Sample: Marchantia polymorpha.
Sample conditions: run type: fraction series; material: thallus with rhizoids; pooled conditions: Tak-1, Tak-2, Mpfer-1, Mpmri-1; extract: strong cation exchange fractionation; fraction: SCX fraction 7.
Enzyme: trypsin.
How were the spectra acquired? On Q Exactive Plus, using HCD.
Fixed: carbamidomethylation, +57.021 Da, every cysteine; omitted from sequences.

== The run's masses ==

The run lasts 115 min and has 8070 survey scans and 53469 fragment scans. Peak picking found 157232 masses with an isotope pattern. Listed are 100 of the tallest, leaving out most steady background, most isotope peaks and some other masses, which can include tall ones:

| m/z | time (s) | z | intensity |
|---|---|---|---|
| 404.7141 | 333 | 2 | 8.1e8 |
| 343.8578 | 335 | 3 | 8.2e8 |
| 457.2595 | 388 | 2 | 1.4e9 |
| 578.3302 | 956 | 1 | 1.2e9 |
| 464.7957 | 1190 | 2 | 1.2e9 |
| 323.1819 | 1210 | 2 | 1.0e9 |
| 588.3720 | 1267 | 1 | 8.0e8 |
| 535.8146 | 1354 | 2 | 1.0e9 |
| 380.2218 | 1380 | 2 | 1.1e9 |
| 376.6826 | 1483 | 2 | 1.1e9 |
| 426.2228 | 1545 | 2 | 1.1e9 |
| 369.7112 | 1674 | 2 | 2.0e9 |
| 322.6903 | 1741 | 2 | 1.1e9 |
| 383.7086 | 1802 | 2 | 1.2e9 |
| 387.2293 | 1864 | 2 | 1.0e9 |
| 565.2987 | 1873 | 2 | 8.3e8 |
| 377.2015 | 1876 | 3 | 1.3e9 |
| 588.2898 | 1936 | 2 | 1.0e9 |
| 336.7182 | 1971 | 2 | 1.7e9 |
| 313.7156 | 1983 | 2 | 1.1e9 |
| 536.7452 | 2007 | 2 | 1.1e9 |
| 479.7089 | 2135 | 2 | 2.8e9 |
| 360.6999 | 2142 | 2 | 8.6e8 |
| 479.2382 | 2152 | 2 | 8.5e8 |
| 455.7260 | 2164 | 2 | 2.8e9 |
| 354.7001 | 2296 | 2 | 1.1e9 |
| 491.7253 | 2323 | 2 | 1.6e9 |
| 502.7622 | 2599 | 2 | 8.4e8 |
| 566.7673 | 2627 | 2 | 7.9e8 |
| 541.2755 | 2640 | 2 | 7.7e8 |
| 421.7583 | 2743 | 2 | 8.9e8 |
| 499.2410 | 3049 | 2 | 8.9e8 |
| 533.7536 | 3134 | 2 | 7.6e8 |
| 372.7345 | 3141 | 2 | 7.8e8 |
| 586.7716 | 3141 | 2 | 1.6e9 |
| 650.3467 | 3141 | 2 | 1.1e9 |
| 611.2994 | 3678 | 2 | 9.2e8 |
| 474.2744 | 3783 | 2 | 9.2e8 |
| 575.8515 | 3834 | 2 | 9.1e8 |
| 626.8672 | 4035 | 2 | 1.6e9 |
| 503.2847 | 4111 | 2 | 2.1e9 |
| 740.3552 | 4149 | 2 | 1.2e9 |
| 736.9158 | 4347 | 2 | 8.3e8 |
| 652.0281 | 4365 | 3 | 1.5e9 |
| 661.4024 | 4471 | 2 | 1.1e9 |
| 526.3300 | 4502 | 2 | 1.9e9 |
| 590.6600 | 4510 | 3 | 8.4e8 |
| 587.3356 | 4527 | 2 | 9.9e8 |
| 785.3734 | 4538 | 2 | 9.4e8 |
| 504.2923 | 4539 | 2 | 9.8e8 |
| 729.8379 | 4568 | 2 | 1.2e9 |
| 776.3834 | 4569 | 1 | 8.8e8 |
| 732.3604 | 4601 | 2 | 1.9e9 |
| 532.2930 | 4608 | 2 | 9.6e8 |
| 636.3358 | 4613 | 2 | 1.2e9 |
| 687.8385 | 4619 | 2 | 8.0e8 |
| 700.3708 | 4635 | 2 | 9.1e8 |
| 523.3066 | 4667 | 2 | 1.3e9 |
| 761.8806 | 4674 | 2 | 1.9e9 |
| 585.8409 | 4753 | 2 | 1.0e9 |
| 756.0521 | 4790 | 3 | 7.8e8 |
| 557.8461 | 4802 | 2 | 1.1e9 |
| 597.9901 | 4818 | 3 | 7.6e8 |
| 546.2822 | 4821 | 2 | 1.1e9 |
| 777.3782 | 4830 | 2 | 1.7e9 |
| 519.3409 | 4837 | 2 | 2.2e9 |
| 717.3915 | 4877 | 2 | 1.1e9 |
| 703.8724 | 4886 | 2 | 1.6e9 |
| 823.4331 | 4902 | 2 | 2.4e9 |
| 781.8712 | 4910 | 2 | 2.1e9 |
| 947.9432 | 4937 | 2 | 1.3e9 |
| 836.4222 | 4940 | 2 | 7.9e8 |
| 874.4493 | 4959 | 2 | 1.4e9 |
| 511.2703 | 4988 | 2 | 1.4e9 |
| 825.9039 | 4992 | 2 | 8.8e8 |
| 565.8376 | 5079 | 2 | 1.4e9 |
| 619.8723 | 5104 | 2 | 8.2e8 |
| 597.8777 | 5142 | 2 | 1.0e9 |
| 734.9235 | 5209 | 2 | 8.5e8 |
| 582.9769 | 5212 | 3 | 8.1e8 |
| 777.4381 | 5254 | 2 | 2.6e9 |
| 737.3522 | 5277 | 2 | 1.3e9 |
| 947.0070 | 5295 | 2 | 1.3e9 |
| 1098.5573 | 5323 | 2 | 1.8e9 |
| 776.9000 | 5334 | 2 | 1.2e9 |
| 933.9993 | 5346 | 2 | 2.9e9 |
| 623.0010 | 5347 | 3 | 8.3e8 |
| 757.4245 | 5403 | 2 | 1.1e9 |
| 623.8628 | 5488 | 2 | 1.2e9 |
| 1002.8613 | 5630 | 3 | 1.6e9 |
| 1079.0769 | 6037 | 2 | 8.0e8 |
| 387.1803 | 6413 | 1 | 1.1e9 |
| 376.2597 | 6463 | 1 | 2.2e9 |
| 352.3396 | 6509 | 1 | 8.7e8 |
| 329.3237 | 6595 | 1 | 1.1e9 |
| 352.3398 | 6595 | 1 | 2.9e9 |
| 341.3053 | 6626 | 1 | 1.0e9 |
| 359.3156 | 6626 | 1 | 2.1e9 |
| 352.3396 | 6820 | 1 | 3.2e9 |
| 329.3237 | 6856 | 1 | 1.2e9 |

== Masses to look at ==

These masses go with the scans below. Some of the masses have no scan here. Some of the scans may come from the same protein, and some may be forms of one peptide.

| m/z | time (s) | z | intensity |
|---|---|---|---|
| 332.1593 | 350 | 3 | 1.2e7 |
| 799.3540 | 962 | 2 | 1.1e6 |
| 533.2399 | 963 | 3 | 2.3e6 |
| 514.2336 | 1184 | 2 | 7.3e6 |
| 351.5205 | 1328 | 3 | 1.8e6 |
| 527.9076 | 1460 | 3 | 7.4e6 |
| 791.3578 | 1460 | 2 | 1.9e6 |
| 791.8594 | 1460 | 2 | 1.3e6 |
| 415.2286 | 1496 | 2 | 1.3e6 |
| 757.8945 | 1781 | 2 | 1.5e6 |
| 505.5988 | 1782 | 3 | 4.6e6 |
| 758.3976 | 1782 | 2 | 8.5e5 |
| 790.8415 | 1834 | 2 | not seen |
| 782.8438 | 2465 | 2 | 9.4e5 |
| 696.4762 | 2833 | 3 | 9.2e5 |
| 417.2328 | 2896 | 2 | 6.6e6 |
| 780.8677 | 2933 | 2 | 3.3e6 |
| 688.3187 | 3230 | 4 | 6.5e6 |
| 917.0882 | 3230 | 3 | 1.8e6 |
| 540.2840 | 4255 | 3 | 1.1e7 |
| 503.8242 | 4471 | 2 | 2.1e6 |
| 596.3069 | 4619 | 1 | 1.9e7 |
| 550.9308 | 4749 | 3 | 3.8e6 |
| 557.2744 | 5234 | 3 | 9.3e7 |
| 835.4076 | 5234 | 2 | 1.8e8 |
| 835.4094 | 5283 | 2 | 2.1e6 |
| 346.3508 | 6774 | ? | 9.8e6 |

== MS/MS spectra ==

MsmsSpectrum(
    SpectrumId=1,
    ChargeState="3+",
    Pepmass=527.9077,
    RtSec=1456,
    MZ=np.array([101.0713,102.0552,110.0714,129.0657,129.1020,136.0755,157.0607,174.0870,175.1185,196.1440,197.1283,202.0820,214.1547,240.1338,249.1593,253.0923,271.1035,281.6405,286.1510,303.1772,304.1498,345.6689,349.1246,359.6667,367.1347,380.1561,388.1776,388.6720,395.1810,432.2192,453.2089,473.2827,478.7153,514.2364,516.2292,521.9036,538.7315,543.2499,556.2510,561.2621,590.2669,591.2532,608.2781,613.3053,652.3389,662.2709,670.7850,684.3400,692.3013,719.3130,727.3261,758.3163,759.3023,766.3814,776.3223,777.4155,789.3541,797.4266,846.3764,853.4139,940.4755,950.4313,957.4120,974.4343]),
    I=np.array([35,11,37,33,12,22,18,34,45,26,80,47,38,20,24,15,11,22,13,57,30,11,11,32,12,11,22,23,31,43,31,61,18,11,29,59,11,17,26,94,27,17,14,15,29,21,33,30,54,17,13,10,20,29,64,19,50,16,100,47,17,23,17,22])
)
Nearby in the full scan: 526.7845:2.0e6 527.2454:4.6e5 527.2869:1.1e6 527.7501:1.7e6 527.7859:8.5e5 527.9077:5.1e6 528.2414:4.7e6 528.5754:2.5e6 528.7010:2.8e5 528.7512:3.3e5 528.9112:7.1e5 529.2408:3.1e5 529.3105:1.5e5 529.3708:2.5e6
Peptide: QINDHQGPMEEQR, 99%
Peaks accounted for:
a1 101.0713
imm E 102.0552
imm H 110.0714
y1 175.1185
a2 214.1547
DH internal 253.0923
y2-NH3 286.1510
y2 303.1772
b6-H2O^2+ 359.6667
NDH internal 367.1347
b7-H2O^2+ 388.1776
b7-NH3^2+ 388.6720
y6^2+ 395.1810
y3 432.2192
b4-H2O 453.2089
y8-H2O^2+ 478.7153
precursor-H2O^3+ 521.9036
y4-H2O 543.2499
y9^2+ 556.2510
y4 561.2621
b5-H2O 590.2669
b5-NH3 591.2532
b5 608.2781
y11-NH3^2+ 662.2709
y11^2+ 670.7850
y5 692.3013
b6-NH3 719.3130
y12^2+ 727.3261
y6 789.3541
y7 846.3764
y8-NH3 957.4120
y8 974.4343

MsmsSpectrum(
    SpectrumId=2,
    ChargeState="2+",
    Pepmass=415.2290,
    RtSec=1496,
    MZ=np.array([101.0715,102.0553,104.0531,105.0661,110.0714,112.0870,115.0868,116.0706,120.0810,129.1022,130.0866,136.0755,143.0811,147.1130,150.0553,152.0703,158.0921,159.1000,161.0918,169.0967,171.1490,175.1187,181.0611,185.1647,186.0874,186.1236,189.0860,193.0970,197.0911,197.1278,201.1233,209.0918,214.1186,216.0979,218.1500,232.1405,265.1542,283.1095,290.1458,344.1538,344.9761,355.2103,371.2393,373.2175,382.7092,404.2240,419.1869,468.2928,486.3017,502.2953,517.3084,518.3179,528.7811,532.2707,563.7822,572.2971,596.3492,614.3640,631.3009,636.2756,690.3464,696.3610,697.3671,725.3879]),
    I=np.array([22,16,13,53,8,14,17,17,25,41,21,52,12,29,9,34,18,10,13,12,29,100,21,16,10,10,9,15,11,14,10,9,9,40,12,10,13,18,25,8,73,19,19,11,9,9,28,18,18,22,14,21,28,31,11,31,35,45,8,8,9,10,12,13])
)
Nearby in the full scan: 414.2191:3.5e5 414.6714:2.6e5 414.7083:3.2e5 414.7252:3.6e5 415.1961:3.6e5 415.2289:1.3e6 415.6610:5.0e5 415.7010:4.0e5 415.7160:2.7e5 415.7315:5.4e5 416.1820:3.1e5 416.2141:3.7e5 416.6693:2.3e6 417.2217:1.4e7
Peptide: SQQLPTR, 55%
Peaks accounted for:
imm Q 101.0715
imm R-NH3 112.0870
y1-NH3 158.0921
y1 175.1187
b2 216.0979
b3 344.1538
y3-H2O 355.2103
y3 373.2175
y4-H2O 468.2928
y4 486.3017
y5-H2O 596.3492
y5 614.3640
y6-NH3 725.3879

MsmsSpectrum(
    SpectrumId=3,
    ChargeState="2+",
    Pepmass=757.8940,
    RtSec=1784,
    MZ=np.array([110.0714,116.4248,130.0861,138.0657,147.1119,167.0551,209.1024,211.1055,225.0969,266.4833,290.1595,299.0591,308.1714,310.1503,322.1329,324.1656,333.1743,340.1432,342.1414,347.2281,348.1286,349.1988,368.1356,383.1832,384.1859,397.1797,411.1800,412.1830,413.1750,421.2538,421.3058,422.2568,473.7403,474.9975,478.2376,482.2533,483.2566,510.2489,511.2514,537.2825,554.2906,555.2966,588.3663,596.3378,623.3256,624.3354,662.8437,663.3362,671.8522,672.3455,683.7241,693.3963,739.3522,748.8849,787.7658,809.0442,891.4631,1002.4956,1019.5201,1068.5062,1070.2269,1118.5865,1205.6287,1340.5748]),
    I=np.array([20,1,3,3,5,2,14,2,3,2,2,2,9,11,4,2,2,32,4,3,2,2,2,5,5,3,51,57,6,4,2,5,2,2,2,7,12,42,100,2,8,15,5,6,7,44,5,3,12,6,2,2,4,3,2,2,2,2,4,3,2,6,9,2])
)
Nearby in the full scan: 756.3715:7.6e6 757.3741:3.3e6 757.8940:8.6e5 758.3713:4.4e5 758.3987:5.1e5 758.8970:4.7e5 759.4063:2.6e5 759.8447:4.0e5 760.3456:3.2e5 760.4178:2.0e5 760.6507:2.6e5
Peptide: TAHSVQSTDLQTVK, 99%
Peaks accounted for:
imm H 110.0714
y1-NH3 130.0861
y1 147.1119
b3 310.1503
y3 347.2281
b4 397.1797
b5-H2O 478.2376
y5 588.3663
y12-H2O^2+ 662.8437
y12-NH3^2+ 663.3362
y12^2+ 671.8522
precursor-H2O^2+ 748.8849
y8 891.4631
y9-NH3 1002.4956
y9 1019.5201
y10 1118.5865
y11 1205.6287

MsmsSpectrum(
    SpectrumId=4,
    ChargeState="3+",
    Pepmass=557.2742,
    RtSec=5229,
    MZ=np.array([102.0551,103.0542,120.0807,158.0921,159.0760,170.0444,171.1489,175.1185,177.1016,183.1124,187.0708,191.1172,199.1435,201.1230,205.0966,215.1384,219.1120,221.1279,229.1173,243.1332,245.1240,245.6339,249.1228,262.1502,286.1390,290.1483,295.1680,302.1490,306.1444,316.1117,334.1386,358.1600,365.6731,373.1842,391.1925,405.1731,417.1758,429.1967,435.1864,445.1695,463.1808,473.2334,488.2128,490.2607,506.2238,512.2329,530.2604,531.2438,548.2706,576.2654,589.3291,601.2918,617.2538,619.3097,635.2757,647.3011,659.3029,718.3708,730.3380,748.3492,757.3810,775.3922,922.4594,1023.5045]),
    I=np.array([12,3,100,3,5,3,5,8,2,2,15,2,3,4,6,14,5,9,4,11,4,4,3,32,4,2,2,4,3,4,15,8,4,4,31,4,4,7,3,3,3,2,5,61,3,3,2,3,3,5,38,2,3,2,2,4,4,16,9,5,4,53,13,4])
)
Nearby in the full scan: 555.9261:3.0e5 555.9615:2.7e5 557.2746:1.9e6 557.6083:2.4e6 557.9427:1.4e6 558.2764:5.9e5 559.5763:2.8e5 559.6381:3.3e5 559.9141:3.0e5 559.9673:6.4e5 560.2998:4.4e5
Peptide: LEDAFATFGEVVESR, 99%
Peaks accounted for:
imm E 102.0551
imm F 120.0807
y1-NH3 158.0921
DA-CO internal 159.0760
VV-CO internal 171.1489
y1 175.1185
FG-CO internal 177.1016
DA internal 187.0708
AF-CO internal 191.1172
VV internal 199.1435
EV-CO internal 201.1230
FG internal 205.0966
a2 215.1384
AF internal 219.1120
TF-CO internal 221.1279
EV internal 229.1173
b2 243.1332
y2-NH3 245.1240
y4^2+ 245.6339
TF internal 249.1228
y2 262.1502
GEV internal 286.1390
AFA internal 290.1483
y5^2+ 295.1680
TFG internal 306.1444
EDA internal 316.1117
DAF internal 334.1386
b3 358.1600
y3-H2O 373.1842
y3 391.1925
DAFA internal 405.1731
b4 429.1967
TFGE internal 435.1864
EDAF internal 463.1808
y4-NH3 473.2334
y4 490.2607
a5 548.2706
b5 576.2654
y5 589.3291
a6 619.3097
b6 647.3011
y6 718.3708
b7-H2O 730.3380
b7 748.3492
y7-H2O 757.3810
y7 775.3922
y8 922.4594
y9 1023.5045

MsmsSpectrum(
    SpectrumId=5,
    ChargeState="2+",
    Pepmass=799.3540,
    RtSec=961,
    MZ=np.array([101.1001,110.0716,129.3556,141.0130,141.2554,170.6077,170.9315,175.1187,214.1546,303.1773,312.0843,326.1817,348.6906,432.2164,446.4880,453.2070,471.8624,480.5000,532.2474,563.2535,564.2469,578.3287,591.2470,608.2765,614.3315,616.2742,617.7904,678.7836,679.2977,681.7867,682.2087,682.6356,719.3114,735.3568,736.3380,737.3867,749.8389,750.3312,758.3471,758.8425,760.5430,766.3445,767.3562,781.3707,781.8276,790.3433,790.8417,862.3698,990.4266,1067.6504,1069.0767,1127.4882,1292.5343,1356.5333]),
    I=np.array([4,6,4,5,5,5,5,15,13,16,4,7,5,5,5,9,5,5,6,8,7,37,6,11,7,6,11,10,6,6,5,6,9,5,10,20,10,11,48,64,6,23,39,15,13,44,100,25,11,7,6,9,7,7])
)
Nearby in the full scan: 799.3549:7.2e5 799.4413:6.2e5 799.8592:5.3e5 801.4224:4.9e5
Relative to scan 1, this peptide measures about 15.99 Da heavier. The peaks in common include that scan's b5, y1, y2 and y3. Shifted by that mass, divided by the ion's charge: that scan's y7 to 862.3698, y8 to 990.4266, y9^2+ to 564.2469, y11^2+ to 678.7836.
Peptide: QINDHQGPM[+15.9949]EEQR, 99%
Peaks accounted for:
imm H 110.0716
y1 175.1187
a2 214.1546
y2 303.1773
y3 432.2164
b4-H2O 453.2070
y9-CH4SO^2+ 532.2474
y9^2+ 564.2469
b5-NH3 591.2470
b5 608.2765
y11^2+ 678.7836
b6-NH3 719.3114
b6 736.3380
precursor-CH4SO^2+ 767.3562
precursor-H2O^2+ 790.3433
precursor-NH3^2+ 790.8417
y7 862.3698
y8 990.4266
y9 1127.4882

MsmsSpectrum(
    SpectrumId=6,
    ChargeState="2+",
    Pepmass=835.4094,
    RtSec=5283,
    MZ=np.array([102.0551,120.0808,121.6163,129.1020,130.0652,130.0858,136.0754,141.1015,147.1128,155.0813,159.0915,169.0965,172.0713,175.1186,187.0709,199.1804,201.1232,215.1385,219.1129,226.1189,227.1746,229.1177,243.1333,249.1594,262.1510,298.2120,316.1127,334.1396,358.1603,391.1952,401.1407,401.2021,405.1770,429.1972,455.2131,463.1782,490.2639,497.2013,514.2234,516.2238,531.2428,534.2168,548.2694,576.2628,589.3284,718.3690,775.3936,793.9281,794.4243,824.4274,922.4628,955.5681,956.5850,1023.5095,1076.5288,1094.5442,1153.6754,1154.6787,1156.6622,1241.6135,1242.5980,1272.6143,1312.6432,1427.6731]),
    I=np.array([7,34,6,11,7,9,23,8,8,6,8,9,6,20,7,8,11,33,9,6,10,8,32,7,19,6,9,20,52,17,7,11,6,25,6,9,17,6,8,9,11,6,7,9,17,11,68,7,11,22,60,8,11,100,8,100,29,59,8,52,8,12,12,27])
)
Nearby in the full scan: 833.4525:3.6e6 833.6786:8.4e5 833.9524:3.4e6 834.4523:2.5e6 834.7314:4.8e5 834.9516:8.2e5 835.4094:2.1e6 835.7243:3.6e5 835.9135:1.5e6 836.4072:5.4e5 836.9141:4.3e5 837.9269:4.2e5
The same neutral mass as scan 4, in a different charge state. Recurring here: scan 4's y2, y3, y4, y5, y6, y7, y8 and y9.
Peptide: LEDAFATFGEVVESR, 99%
Peaks accounted for:
imm E 102.0551
imm F 120.0808
y1 175.1186
DA internal 187.0709
EV-CO internal 201.1232
a2 215.1385
AF internal 219.1129
EV internal 229.1177
b2 243.1333
y2 262.1510
EDA internal 316.1127
DAF internal 334.1396
b3 358.1603
y3 391.1952
a4 401.2021
DAFA internal 405.1770
b4 429.1972
EDAF internal 463.1782
y4 490.2639
a5 548.2694
b5 576.2628
y5 589.3284
y6 718.3690
y7 775.3936
y8 922.4628
y9 1023.5095
y10-H2O 1076.5288
y10 1094.5442
y11 1241.6135
y12 1312.6432
y13 1427.6731

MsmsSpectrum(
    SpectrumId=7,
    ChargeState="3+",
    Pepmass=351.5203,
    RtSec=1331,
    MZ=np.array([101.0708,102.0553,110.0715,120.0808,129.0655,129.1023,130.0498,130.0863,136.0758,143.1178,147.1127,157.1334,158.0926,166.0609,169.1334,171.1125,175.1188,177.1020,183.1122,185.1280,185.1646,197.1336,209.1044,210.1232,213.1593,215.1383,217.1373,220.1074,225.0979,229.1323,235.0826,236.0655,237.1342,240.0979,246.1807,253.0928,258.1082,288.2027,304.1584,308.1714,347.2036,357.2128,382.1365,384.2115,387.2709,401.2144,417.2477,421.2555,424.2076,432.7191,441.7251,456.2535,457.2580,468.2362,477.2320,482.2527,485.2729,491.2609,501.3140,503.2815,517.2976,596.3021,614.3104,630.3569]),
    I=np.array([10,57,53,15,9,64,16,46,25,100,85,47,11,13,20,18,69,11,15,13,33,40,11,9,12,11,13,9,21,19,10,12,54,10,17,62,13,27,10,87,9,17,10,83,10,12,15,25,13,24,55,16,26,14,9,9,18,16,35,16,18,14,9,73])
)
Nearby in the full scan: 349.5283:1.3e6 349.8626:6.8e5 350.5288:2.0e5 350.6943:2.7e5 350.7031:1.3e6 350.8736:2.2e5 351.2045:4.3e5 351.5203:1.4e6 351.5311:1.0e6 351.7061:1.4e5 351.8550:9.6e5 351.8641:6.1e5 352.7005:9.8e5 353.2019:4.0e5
Peptide: AVDHENVLR, 99%
Peaks accounted for:
imm E 102.0553
imm H 110.0715
a2 143.1178
y1-NH3 158.0926
b2 171.1125
y1 175.1188
y2 288.2027
DHE internal 382.1365
y6^2+ 384.2115
y3 387.2709
y7-H2O^2+ 432.7191
y7^2+ 441.7251
y8-H2O^2+ 482.2527
y8^2+ 491.2609
y4 501.3140
y5 630.3569

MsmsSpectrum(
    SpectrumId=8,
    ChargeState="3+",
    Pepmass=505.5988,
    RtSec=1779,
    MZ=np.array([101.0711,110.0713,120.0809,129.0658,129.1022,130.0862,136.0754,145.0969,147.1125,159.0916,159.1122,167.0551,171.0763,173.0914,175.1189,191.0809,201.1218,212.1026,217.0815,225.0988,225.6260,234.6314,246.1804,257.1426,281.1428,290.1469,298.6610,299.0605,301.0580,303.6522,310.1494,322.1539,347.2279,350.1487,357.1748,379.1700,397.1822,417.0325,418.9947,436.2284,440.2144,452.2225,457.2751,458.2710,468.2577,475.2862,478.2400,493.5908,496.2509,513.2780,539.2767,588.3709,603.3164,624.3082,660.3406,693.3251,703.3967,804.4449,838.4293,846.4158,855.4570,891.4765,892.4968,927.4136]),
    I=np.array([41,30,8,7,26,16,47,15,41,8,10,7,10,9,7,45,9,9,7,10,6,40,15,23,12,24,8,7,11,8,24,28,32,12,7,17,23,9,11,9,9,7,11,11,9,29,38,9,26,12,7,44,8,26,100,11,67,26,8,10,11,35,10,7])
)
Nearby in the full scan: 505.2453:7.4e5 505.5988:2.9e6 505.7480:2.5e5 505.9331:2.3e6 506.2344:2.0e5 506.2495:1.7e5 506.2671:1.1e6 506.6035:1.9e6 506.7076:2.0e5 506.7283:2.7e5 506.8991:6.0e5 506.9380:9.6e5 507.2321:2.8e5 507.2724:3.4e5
Same neutral mass as scan 3, at another charge and at about the same time. Shared peaks include scan 3's b3, b4, y1, y3, y5 and y8.
Peptide: TAHSVQSTDLQTVK, 99%
Peaks accounted for:
imm Q 101.0711
imm H 110.0713
y1-H2O 129.1022
y1-NH3 130.0862
a2 145.0969
y1 147.1125
b2 173.0914
TV internal 201.1218
TD internal 217.0815
HS internal 225.0988
y2 246.1804
b6-H2O^2+ 303.6522
b3 310.1494
y3 347.2279
DLQ internal 357.1748
b4-H2O 379.1700
b4 397.1822
HSVQ internal 452.2225
y4-H2O 457.2751
a5 468.2577
y4 475.2862
b5-H2O 478.2400
b5 496.2509
y5 588.3709
y11^2+ 603.3164
b6 624.3082
b7-H2O 693.3251
y6 703.3967
y7 804.4449
y8 891.4765
b9 927.4136

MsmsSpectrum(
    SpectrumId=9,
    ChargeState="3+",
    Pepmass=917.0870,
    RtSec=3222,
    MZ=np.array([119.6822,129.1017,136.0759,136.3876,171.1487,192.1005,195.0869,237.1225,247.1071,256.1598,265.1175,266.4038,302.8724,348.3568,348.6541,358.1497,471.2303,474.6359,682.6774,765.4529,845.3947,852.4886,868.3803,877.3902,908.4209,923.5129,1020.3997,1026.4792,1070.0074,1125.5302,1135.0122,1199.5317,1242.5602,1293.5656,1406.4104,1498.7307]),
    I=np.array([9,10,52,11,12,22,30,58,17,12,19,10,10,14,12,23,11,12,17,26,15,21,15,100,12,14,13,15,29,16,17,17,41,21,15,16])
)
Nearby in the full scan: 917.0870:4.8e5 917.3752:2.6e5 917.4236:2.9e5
Peptide: YTSEESSSELHEEESTASPSHAILK via the M+1 peak, 90%
Peaks accounted for:
y1-H2O 129.1017
imm Y 136.0759
a2 237.1225
b2-H2O 247.1071
b2 265.1175
y7 765.4529
y8 852.4886
y9 923.5129
y19^2+ 1026.4792
y20^2+ 1070.0074
y21-H2O^2+ 1125.5302
y23^2+ 1242.5602
y14 1498.7307

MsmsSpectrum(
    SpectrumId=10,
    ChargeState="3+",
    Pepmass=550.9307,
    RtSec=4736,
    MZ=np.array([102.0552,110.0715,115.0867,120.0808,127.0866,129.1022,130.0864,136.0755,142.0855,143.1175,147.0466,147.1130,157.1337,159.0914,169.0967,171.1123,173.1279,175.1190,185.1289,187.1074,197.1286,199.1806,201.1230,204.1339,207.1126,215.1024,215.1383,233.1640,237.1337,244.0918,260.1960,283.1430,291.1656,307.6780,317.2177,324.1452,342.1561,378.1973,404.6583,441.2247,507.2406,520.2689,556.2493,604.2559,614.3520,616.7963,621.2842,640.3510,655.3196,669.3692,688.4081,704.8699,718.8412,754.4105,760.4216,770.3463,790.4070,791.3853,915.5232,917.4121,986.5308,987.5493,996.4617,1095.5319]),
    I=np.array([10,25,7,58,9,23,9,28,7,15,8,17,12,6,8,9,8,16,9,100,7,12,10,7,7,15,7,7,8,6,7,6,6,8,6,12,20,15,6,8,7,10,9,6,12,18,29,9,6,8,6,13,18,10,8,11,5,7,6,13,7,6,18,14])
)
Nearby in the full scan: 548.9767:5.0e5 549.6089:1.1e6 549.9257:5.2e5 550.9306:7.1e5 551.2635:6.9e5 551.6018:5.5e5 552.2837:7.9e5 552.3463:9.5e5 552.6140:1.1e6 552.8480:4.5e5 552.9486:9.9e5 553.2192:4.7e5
Peptide: DVGFHVDFINESGSK, 99%
Peaks accounted for:
imm E 102.0552
imm H 110.0715
imm F 120.0808
y1-H2O 129.1022
y1-NH3 130.0864
y1 147.1130
a2 187.1074
b2 215.1024
HV internal 237.1337
NE internal 244.0918
y3 291.1656
GFH internal 342.1561
y4 378.1973
y8^2+ 441.2247
y5 507.2406
b5 556.2493
y6-NH3 604.2559
y11^2+ 616.7963
y6 621.2842
b6 655.3196
y13^2+ 718.8412
b7 770.3463
b8 917.4121
y9 996.4617
y10 1095.5319

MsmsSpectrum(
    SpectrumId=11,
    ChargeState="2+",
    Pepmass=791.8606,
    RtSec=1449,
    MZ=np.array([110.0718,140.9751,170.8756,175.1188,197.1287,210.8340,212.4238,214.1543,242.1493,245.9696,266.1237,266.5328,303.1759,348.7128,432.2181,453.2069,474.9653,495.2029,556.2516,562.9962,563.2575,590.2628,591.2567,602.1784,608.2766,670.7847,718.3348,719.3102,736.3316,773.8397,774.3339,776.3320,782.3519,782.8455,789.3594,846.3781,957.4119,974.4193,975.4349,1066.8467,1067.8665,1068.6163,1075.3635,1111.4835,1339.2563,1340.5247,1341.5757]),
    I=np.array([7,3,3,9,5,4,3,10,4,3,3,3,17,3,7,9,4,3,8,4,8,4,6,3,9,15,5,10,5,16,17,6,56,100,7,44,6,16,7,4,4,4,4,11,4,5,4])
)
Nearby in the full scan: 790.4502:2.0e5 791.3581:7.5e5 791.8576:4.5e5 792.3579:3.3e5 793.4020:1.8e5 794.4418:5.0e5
Peptide: QINDHQGPMEEQR via the M+1 peak, 99%
Peaks accounted for:
imm H 110.0718
y1 175.1188
a2 214.1543
b2 242.1493
HQ internal 266.1237
y2 303.1759
y3 432.2181
b4-H2O 453.2069
y9^2+ 556.2516
b5-H2O 590.2628
b5-NH3 591.2567
b5 608.2766
y11^2+ 670.7847
b6-H2O 718.3348
b6-NH3 719.3102
b6 736.3316
b7-NH3 776.3320
precursor-H2O^2+ 782.3519
precursor-NH3^2+ 782.8455
y6 789.3594
y7 846.3781
y8-NH3 957.4119
y8 974.4193
y9 1111.4835

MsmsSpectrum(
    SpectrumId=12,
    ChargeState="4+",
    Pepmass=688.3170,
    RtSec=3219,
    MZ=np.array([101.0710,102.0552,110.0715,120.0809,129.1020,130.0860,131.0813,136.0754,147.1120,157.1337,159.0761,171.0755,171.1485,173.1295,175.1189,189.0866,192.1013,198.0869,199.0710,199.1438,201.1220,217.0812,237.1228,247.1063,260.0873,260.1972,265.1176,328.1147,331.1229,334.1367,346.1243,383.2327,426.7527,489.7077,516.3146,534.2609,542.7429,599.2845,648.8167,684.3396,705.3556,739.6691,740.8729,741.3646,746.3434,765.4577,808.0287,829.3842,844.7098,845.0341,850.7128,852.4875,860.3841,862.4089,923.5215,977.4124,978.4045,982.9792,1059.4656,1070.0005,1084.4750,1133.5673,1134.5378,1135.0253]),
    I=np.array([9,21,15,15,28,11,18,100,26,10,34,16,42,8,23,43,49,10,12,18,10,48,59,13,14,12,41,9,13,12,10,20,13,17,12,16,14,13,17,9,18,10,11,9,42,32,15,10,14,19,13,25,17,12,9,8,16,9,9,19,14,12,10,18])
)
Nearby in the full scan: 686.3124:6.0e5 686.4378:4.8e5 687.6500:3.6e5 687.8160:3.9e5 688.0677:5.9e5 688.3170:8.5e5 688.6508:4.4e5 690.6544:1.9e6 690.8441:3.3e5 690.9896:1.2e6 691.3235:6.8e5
Peptide: YTSEESSSELHEEESTASPSHAILK via the M+2 peak, 90%
Peaks accounted for:
imm E 102.0552
imm H 110.0715
y1-H2O 129.1020
y1-NH3 130.0860
imm Y 136.0754
y1 147.1120
a2 237.1228
b2-H2O 247.1063
y2 260.1972
b2 265.1176
SEE-H2O internal 328.1147
b3-H2O 334.1367
SEE internal 346.1243
y7^2+ 383.2327
y8^2+ 426.7527
y14-H2O^2+ 740.8729
y14-NH3^2+ 741.3646
y7 765.4577
y8 852.4875
y24^3+ 862.4089
y9 923.5215
y18^2+ 982.9792
y20^2+ 1070.0005
y21^2+ 1134.5378

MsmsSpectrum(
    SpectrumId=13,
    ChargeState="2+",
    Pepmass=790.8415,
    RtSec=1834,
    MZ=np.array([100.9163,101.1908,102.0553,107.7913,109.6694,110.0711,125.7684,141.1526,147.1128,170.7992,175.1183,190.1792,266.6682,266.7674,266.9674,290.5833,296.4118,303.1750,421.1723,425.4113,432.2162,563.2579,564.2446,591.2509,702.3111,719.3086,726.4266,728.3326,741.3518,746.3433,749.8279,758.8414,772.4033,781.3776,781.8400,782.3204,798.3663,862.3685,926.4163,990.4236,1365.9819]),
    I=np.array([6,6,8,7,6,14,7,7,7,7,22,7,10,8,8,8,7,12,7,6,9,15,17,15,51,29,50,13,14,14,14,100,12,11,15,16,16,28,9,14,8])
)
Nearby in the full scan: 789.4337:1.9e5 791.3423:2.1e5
Relative to scan 5, the neutral mass is about 17.03 Da lighter. The peaks in common include scan 5's y1, y2, y3, y7, y8 and y9^2+. Moved by the same mass: scan 5's b5 to 591.2509, b6 to 719.3086.
Peptide: [-17.0265]-QINDHQGPM[+15.9949]EEQR, 99%
Peaks accounted for:
imm E 102.0553
imm H 110.0711
y1 175.1183
y2 303.1750
y3 432.2162
a5 563.2579
y9^2+ 564.2446
b5 591.2509
b6 719.3086
y6-CH4SO 741.3518
precursor-CH4SO^2+ 758.8414
precursor-H2O^2+ 781.8400
precursor-NH3^2+ 782.3204
y7-CH4SO 798.3663
y7 862.3685
y8 990.4236

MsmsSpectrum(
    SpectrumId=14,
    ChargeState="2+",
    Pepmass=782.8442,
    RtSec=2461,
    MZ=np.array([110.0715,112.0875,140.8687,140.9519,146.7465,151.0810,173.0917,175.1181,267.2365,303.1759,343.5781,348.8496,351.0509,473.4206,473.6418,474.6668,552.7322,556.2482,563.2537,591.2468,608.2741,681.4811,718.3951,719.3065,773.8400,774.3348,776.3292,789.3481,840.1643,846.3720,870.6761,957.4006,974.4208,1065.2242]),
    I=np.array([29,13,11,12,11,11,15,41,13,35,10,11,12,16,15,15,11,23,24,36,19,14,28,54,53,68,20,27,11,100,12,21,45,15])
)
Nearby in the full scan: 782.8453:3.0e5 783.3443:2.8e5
Against scan 13, the neutral mass is about 15.99 Da lighter. Recurring here: scan 13's b5, b6, y1 and y2. Moved by the same mass, divided by the ion's charge: scan 13's y7 to 846.3720, y9^2+ to 556.2482.
Peptide: [-17.0265]-QINDHQGPMEEQR, 99%
Peaks accounted for:
imm H 110.0715
imm R-NH3 112.0875
y1 175.1181
y2 303.1759
y9^2+ 556.2482
a5 563.2537
b5 591.2468
b6 719.3065
precursor-H2O^2+ 773.8400
precursor-H2O^2+ M+1 774.3348
b7 776.3292
y6 789.3481
y7 846.3720
y8-NH3 957.4006

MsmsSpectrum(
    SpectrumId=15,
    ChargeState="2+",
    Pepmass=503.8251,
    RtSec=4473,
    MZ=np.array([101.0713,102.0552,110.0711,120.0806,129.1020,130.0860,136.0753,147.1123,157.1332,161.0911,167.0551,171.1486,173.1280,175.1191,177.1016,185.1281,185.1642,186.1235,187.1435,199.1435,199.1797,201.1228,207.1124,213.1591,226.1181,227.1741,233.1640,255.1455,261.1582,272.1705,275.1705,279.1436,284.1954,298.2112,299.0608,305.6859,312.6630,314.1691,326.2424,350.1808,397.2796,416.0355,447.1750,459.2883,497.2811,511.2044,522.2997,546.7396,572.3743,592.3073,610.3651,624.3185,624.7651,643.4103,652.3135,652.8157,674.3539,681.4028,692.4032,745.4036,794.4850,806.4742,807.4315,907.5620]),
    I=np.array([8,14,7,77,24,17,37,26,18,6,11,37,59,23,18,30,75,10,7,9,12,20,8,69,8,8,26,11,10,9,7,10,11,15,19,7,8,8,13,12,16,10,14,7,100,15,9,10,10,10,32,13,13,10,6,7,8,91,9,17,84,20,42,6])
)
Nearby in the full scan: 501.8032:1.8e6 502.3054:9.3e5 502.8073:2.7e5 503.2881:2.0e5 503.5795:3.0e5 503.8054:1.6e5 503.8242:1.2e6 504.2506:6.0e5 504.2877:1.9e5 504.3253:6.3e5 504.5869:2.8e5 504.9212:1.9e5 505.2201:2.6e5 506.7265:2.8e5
Peptide: VLIALPQPR, 99%
Peaks accounted for:
imm Q 101.0713
y1 175.1191
a2 185.1642
b2 213.1591
y2-NH3 255.1455
y2 272.1705
LIA internal 298.2112
y5^2+ 305.6859
b3 326.2424
b4 397.2796
y4 497.2811
y5 610.3651
y6 681.4028
y7 794.4850
y8 907.5620

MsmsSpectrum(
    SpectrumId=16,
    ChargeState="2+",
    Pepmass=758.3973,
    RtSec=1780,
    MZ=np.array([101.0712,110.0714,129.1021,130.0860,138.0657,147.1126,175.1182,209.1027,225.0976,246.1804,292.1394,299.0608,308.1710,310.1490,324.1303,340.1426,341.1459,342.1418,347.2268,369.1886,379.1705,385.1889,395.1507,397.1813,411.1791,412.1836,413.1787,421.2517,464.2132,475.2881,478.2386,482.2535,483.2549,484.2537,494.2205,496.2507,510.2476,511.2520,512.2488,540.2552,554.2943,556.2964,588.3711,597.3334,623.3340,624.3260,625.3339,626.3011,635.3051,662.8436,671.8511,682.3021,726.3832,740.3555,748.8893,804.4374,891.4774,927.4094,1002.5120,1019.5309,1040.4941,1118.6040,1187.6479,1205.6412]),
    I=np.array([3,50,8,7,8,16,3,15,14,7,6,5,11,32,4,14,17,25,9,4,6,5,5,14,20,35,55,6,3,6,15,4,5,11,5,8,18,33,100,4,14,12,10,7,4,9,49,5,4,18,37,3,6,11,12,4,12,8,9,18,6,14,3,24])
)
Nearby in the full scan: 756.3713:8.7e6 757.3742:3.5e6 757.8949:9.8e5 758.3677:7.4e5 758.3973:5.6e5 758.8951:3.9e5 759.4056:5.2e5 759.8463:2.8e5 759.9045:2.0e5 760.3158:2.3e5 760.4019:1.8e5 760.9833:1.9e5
Peptide: TAHSVQSTDLQTVK via the M+1 peak, 99%
Peaks accounted for:
imm Q 101.0712
imm H 110.0714
y1-H2O 129.1021
y1-NH3 130.0860
y1 147.1126
AH internal 209.1027
HS internal 225.0976
y2 246.1804
b3-H2O 292.1394
b3 310.1490
y3 347.2268
a4 369.1886
b4-H2O 379.1705
b4 397.1813
b9^2+ 464.2132
y4 475.2881
b5-H2O 478.2386
b5 496.2507
b10-NH3^2+ 512.2488
y5 588.3711
b12-H2O^2+ 626.3011
b12^2+ 635.3051
y12-H2O^2+ 662.8436
y12^2+ 671.8511
precursor-H2O^2+ 748.8893
y7 804.4374
y8 891.4774
b9 927.4094
y9-NH3 1002.5120
y9 1019.5309
b10 1040.4941
y10 1118.6040
y11 1205.6412

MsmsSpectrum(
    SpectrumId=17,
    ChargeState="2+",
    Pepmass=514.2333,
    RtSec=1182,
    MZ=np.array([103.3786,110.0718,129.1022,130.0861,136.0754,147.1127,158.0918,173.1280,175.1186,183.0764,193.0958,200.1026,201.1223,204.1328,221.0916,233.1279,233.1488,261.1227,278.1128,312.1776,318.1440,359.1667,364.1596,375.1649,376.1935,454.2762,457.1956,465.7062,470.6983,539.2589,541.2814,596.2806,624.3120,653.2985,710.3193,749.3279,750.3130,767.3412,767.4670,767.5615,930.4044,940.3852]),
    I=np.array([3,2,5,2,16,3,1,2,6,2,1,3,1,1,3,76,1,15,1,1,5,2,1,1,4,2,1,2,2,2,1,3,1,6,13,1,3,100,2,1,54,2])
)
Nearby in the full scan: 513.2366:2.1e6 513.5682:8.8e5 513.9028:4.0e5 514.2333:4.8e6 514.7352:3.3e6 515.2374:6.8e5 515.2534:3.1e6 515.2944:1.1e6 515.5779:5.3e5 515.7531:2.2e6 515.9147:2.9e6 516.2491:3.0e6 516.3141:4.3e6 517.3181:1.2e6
Peptide: PYGGGGYGGSR, 99%
Peaks accounted for:
imm Y 136.0754
y1-NH3 158.0918
y1 175.1186
YG-CO internal 193.0958
YG internal 221.0916
a2 233.1279
b2 261.1227
YGG internal 278.1128
b3 318.1440
y4-NH3 359.1667
b4 375.1649
y4 376.1935
y10-NH3^2+ 457.1956
y10^2+ 465.7062
y5 539.2589
y6 596.2806
y7 653.2985
y8 710.3193
y9-H2O 749.3279
y9-NH3 750.3130
y9 767.3412
y10 930.4044

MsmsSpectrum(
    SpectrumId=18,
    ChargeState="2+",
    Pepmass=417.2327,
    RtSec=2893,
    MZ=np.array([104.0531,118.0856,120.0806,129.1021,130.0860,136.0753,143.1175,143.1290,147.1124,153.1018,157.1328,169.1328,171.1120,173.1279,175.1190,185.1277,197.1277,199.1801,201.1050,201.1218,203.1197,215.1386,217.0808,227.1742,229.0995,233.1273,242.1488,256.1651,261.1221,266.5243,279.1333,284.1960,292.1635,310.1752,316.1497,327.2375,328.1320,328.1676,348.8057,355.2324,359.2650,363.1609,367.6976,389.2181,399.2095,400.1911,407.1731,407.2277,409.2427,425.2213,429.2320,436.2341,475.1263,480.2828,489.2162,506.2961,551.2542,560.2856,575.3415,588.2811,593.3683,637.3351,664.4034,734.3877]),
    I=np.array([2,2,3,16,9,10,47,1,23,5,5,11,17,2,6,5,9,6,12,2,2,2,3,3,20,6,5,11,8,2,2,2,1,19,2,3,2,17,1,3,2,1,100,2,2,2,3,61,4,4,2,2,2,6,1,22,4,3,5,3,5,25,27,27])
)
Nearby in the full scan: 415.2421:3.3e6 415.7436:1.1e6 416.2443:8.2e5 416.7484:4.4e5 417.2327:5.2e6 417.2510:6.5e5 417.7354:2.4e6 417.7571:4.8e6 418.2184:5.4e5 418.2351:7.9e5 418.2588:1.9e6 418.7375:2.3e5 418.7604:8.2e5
Peptide: VPMVPYK, 99%
Peaks accounted for:
imm M 104.0531
y1-H2O 129.1021
y1-NH3 130.0860
imm Y 136.0753
y1 147.1124
a2 169.1328
b2 197.1277
PM-CO internal 201.1050
PM internal 229.0995
PY-CO internal 233.1273
PY internal 261.1221
y2-H2O 292.1635
y2 310.1752
b3 328.1676
y6^2+ 367.6976
y3-H2O 389.2181
y3 407.2277
PMVP internal 425.2213
y4 506.2961
PMVPY internal 588.2811
y5 637.3351
y6 734.3877
Probable co-eluting peptide: AVALAVYK, 2+, precursor 417.76. Ions: b2 171.1120, b3 242.1488, b4 355.2324, y3 409.2427, y4 480.2828, y6 664.4034

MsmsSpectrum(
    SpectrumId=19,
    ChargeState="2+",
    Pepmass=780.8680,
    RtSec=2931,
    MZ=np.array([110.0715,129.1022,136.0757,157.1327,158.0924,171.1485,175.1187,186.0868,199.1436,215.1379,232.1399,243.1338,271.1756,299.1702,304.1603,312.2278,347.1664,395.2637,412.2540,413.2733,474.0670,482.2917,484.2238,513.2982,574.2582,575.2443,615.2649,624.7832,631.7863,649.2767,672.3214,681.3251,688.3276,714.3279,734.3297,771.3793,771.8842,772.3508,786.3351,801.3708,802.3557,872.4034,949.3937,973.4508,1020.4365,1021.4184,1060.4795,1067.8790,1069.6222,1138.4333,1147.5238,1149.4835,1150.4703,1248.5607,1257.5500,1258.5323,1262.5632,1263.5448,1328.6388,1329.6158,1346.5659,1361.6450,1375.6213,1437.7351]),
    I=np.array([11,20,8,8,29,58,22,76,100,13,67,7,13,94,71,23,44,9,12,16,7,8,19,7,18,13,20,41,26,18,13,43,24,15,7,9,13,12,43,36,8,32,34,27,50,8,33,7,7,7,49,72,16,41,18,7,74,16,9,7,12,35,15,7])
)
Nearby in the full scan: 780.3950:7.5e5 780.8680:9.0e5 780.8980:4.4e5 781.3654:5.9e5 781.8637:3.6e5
Peptide: NAIIEAYHETDER, 99%
Peaks accounted for:
imm H 110.0715
imm Y 136.0757
a2 158.0924
y1 175.1187
b2 186.0868
IE-CO internal 215.1379
IE internal 243.1338
a3 271.1756
b3 299.1702
y2 304.1603
b4 412.2540
y9^2+ 575.2443
y10^2+ 631.7863
y5 649.2767
y11^2+ 688.3276
precursor-NH3^2+ 772.3508
y6 786.3351
y7 949.3937
y8 1020.4365
y9 1149.4835
y10 1262.5632

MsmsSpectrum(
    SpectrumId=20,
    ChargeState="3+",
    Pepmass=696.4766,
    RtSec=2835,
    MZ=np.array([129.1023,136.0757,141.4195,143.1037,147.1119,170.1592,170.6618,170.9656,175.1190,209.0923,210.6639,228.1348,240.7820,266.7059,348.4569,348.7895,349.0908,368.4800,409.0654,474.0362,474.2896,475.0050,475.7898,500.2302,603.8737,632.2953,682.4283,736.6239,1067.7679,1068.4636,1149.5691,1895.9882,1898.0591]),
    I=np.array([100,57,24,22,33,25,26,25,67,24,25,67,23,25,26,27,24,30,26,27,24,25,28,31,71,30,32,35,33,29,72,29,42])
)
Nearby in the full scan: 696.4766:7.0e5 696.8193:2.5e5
Peptide: no peptide assigned

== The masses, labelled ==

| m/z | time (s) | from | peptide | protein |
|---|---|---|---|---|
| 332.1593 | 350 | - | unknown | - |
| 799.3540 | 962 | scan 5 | QINDHQGPM[+15.9949]EEQR | GOLD domain-containing protein (A0AAF6BU73) |
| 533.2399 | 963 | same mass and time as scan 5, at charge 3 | QINDHQGPM[+15.9949]EEQR | GOLD domain-containing protein (A0AAF6BU73) |
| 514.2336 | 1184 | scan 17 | PYGGGGYGGSR | RRM domain-containing protein (A0A176W0Y2) |
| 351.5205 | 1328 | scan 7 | AVDHENVLR | Methyltransferase type 11 domain-containing protein (A0A176W3F3) |
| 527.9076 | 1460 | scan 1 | QINDHQGPMEEQR | GOLD domain-containing protein (A0AAF6BU73) |
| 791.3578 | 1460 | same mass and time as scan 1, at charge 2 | QINDHQGPMEEQR | GOLD domain-containing protein (A0AAF6BU73) |
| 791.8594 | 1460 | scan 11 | QINDHQGPMEEQR via the M+1 peak | GOLD domain-containing protein (A0AAF6BU73) |
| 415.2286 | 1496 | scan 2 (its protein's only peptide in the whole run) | SQQLPTR (uncertain) | Metal-nicotianamine transporter YSL6 (A0AAF6B8J4), if the peptide is right (rests on one peptide) |
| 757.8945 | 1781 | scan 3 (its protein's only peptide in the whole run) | TAHSVQSTDLQTVK | Nucleolar protein 16 (A0A176VSU2) (rests on one peptide) |
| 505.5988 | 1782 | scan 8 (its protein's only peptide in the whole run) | TAHSVQSTDLQTVK | Nucleolar protein 16 (A0A176VSU2) (rests on one peptide) |
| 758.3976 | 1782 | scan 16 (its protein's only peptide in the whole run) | TAHSVQSTDLQTVK via the M+1 peak | Nucleolar protein 16 (A0A176VSU2) (rests on one peptide) |
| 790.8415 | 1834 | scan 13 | [-17.0265]-QINDHQGPM[+15.9949]EEQR | GOLD domain-containing protein (A0AAF6BU73) |
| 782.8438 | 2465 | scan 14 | [-17.0265]-QINDHQGPMEEQR | GOLD domain-containing protein (A0AAF6BU73) |
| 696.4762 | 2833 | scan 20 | unknown | - |
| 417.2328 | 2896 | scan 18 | VPMVPYK | GOLD domain-containing protein (A0AAF6BU73) |
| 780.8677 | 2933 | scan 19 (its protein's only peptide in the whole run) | NAIIEAYHETDER | PPM-type phosphatase domain-containing protein (A0A176WPC1) (rests on one peptide) |
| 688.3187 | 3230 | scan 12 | YTSEESSSELHEEESTASPSHAILK via the M+2 peak | Methyltransferase type 11 domain-containing protein (A0A176W3F3) |
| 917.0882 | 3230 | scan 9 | YTSEESSSELHEEESTASPSHAILK via the M+1 peak | Methyltransferase type 11 domain-containing protein (A0A176W3F3) |
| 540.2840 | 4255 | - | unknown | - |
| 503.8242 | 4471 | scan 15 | VLIALPQPR | Methyltransferase type 11 domain-containing protein (A0A176W3F3) |
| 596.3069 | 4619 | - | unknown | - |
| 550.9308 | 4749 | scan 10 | DVGFHVDFINESGSK | GOLD domain-containing protein (A0AAF6BU73) |
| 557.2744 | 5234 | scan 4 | LEDAFATFGEVVESR | RRM domain-containing protein (A0A176W0Y2) |
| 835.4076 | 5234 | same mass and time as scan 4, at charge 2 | LEDAFATFGEVVESR | RRM domain-containing protein (A0A176W0Y2) |
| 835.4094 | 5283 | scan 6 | LEDAFATFGEVVESR | RRM domain-containing protein (A0A176W0Y2) |
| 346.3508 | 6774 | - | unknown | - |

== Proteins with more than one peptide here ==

- Scans 1, 5, 10, 11, 13, 14 and 18: 3 peptides of GOLD domain-containing protein (Mp_6g20520, A0AAF6BU73). These scans cover residues 225-237 and 358-379 of its 441 residues.
- Scans 4, 6 and 17: 2 peptides of RRM domain-containing protein (AXG93_2227s1080, A0A176W0Y2). These scans cover residues 97-111 and 183-193 of its 226 residues.
- Scans 7, 9, 12 and 15: 3 peptides of Methyltransferase type 11 domain-containing protein (AXG93_1774s1040, A0A176W3F3). These scans cover residues 241-249, 621-645 and 748-756 of its 798 residues.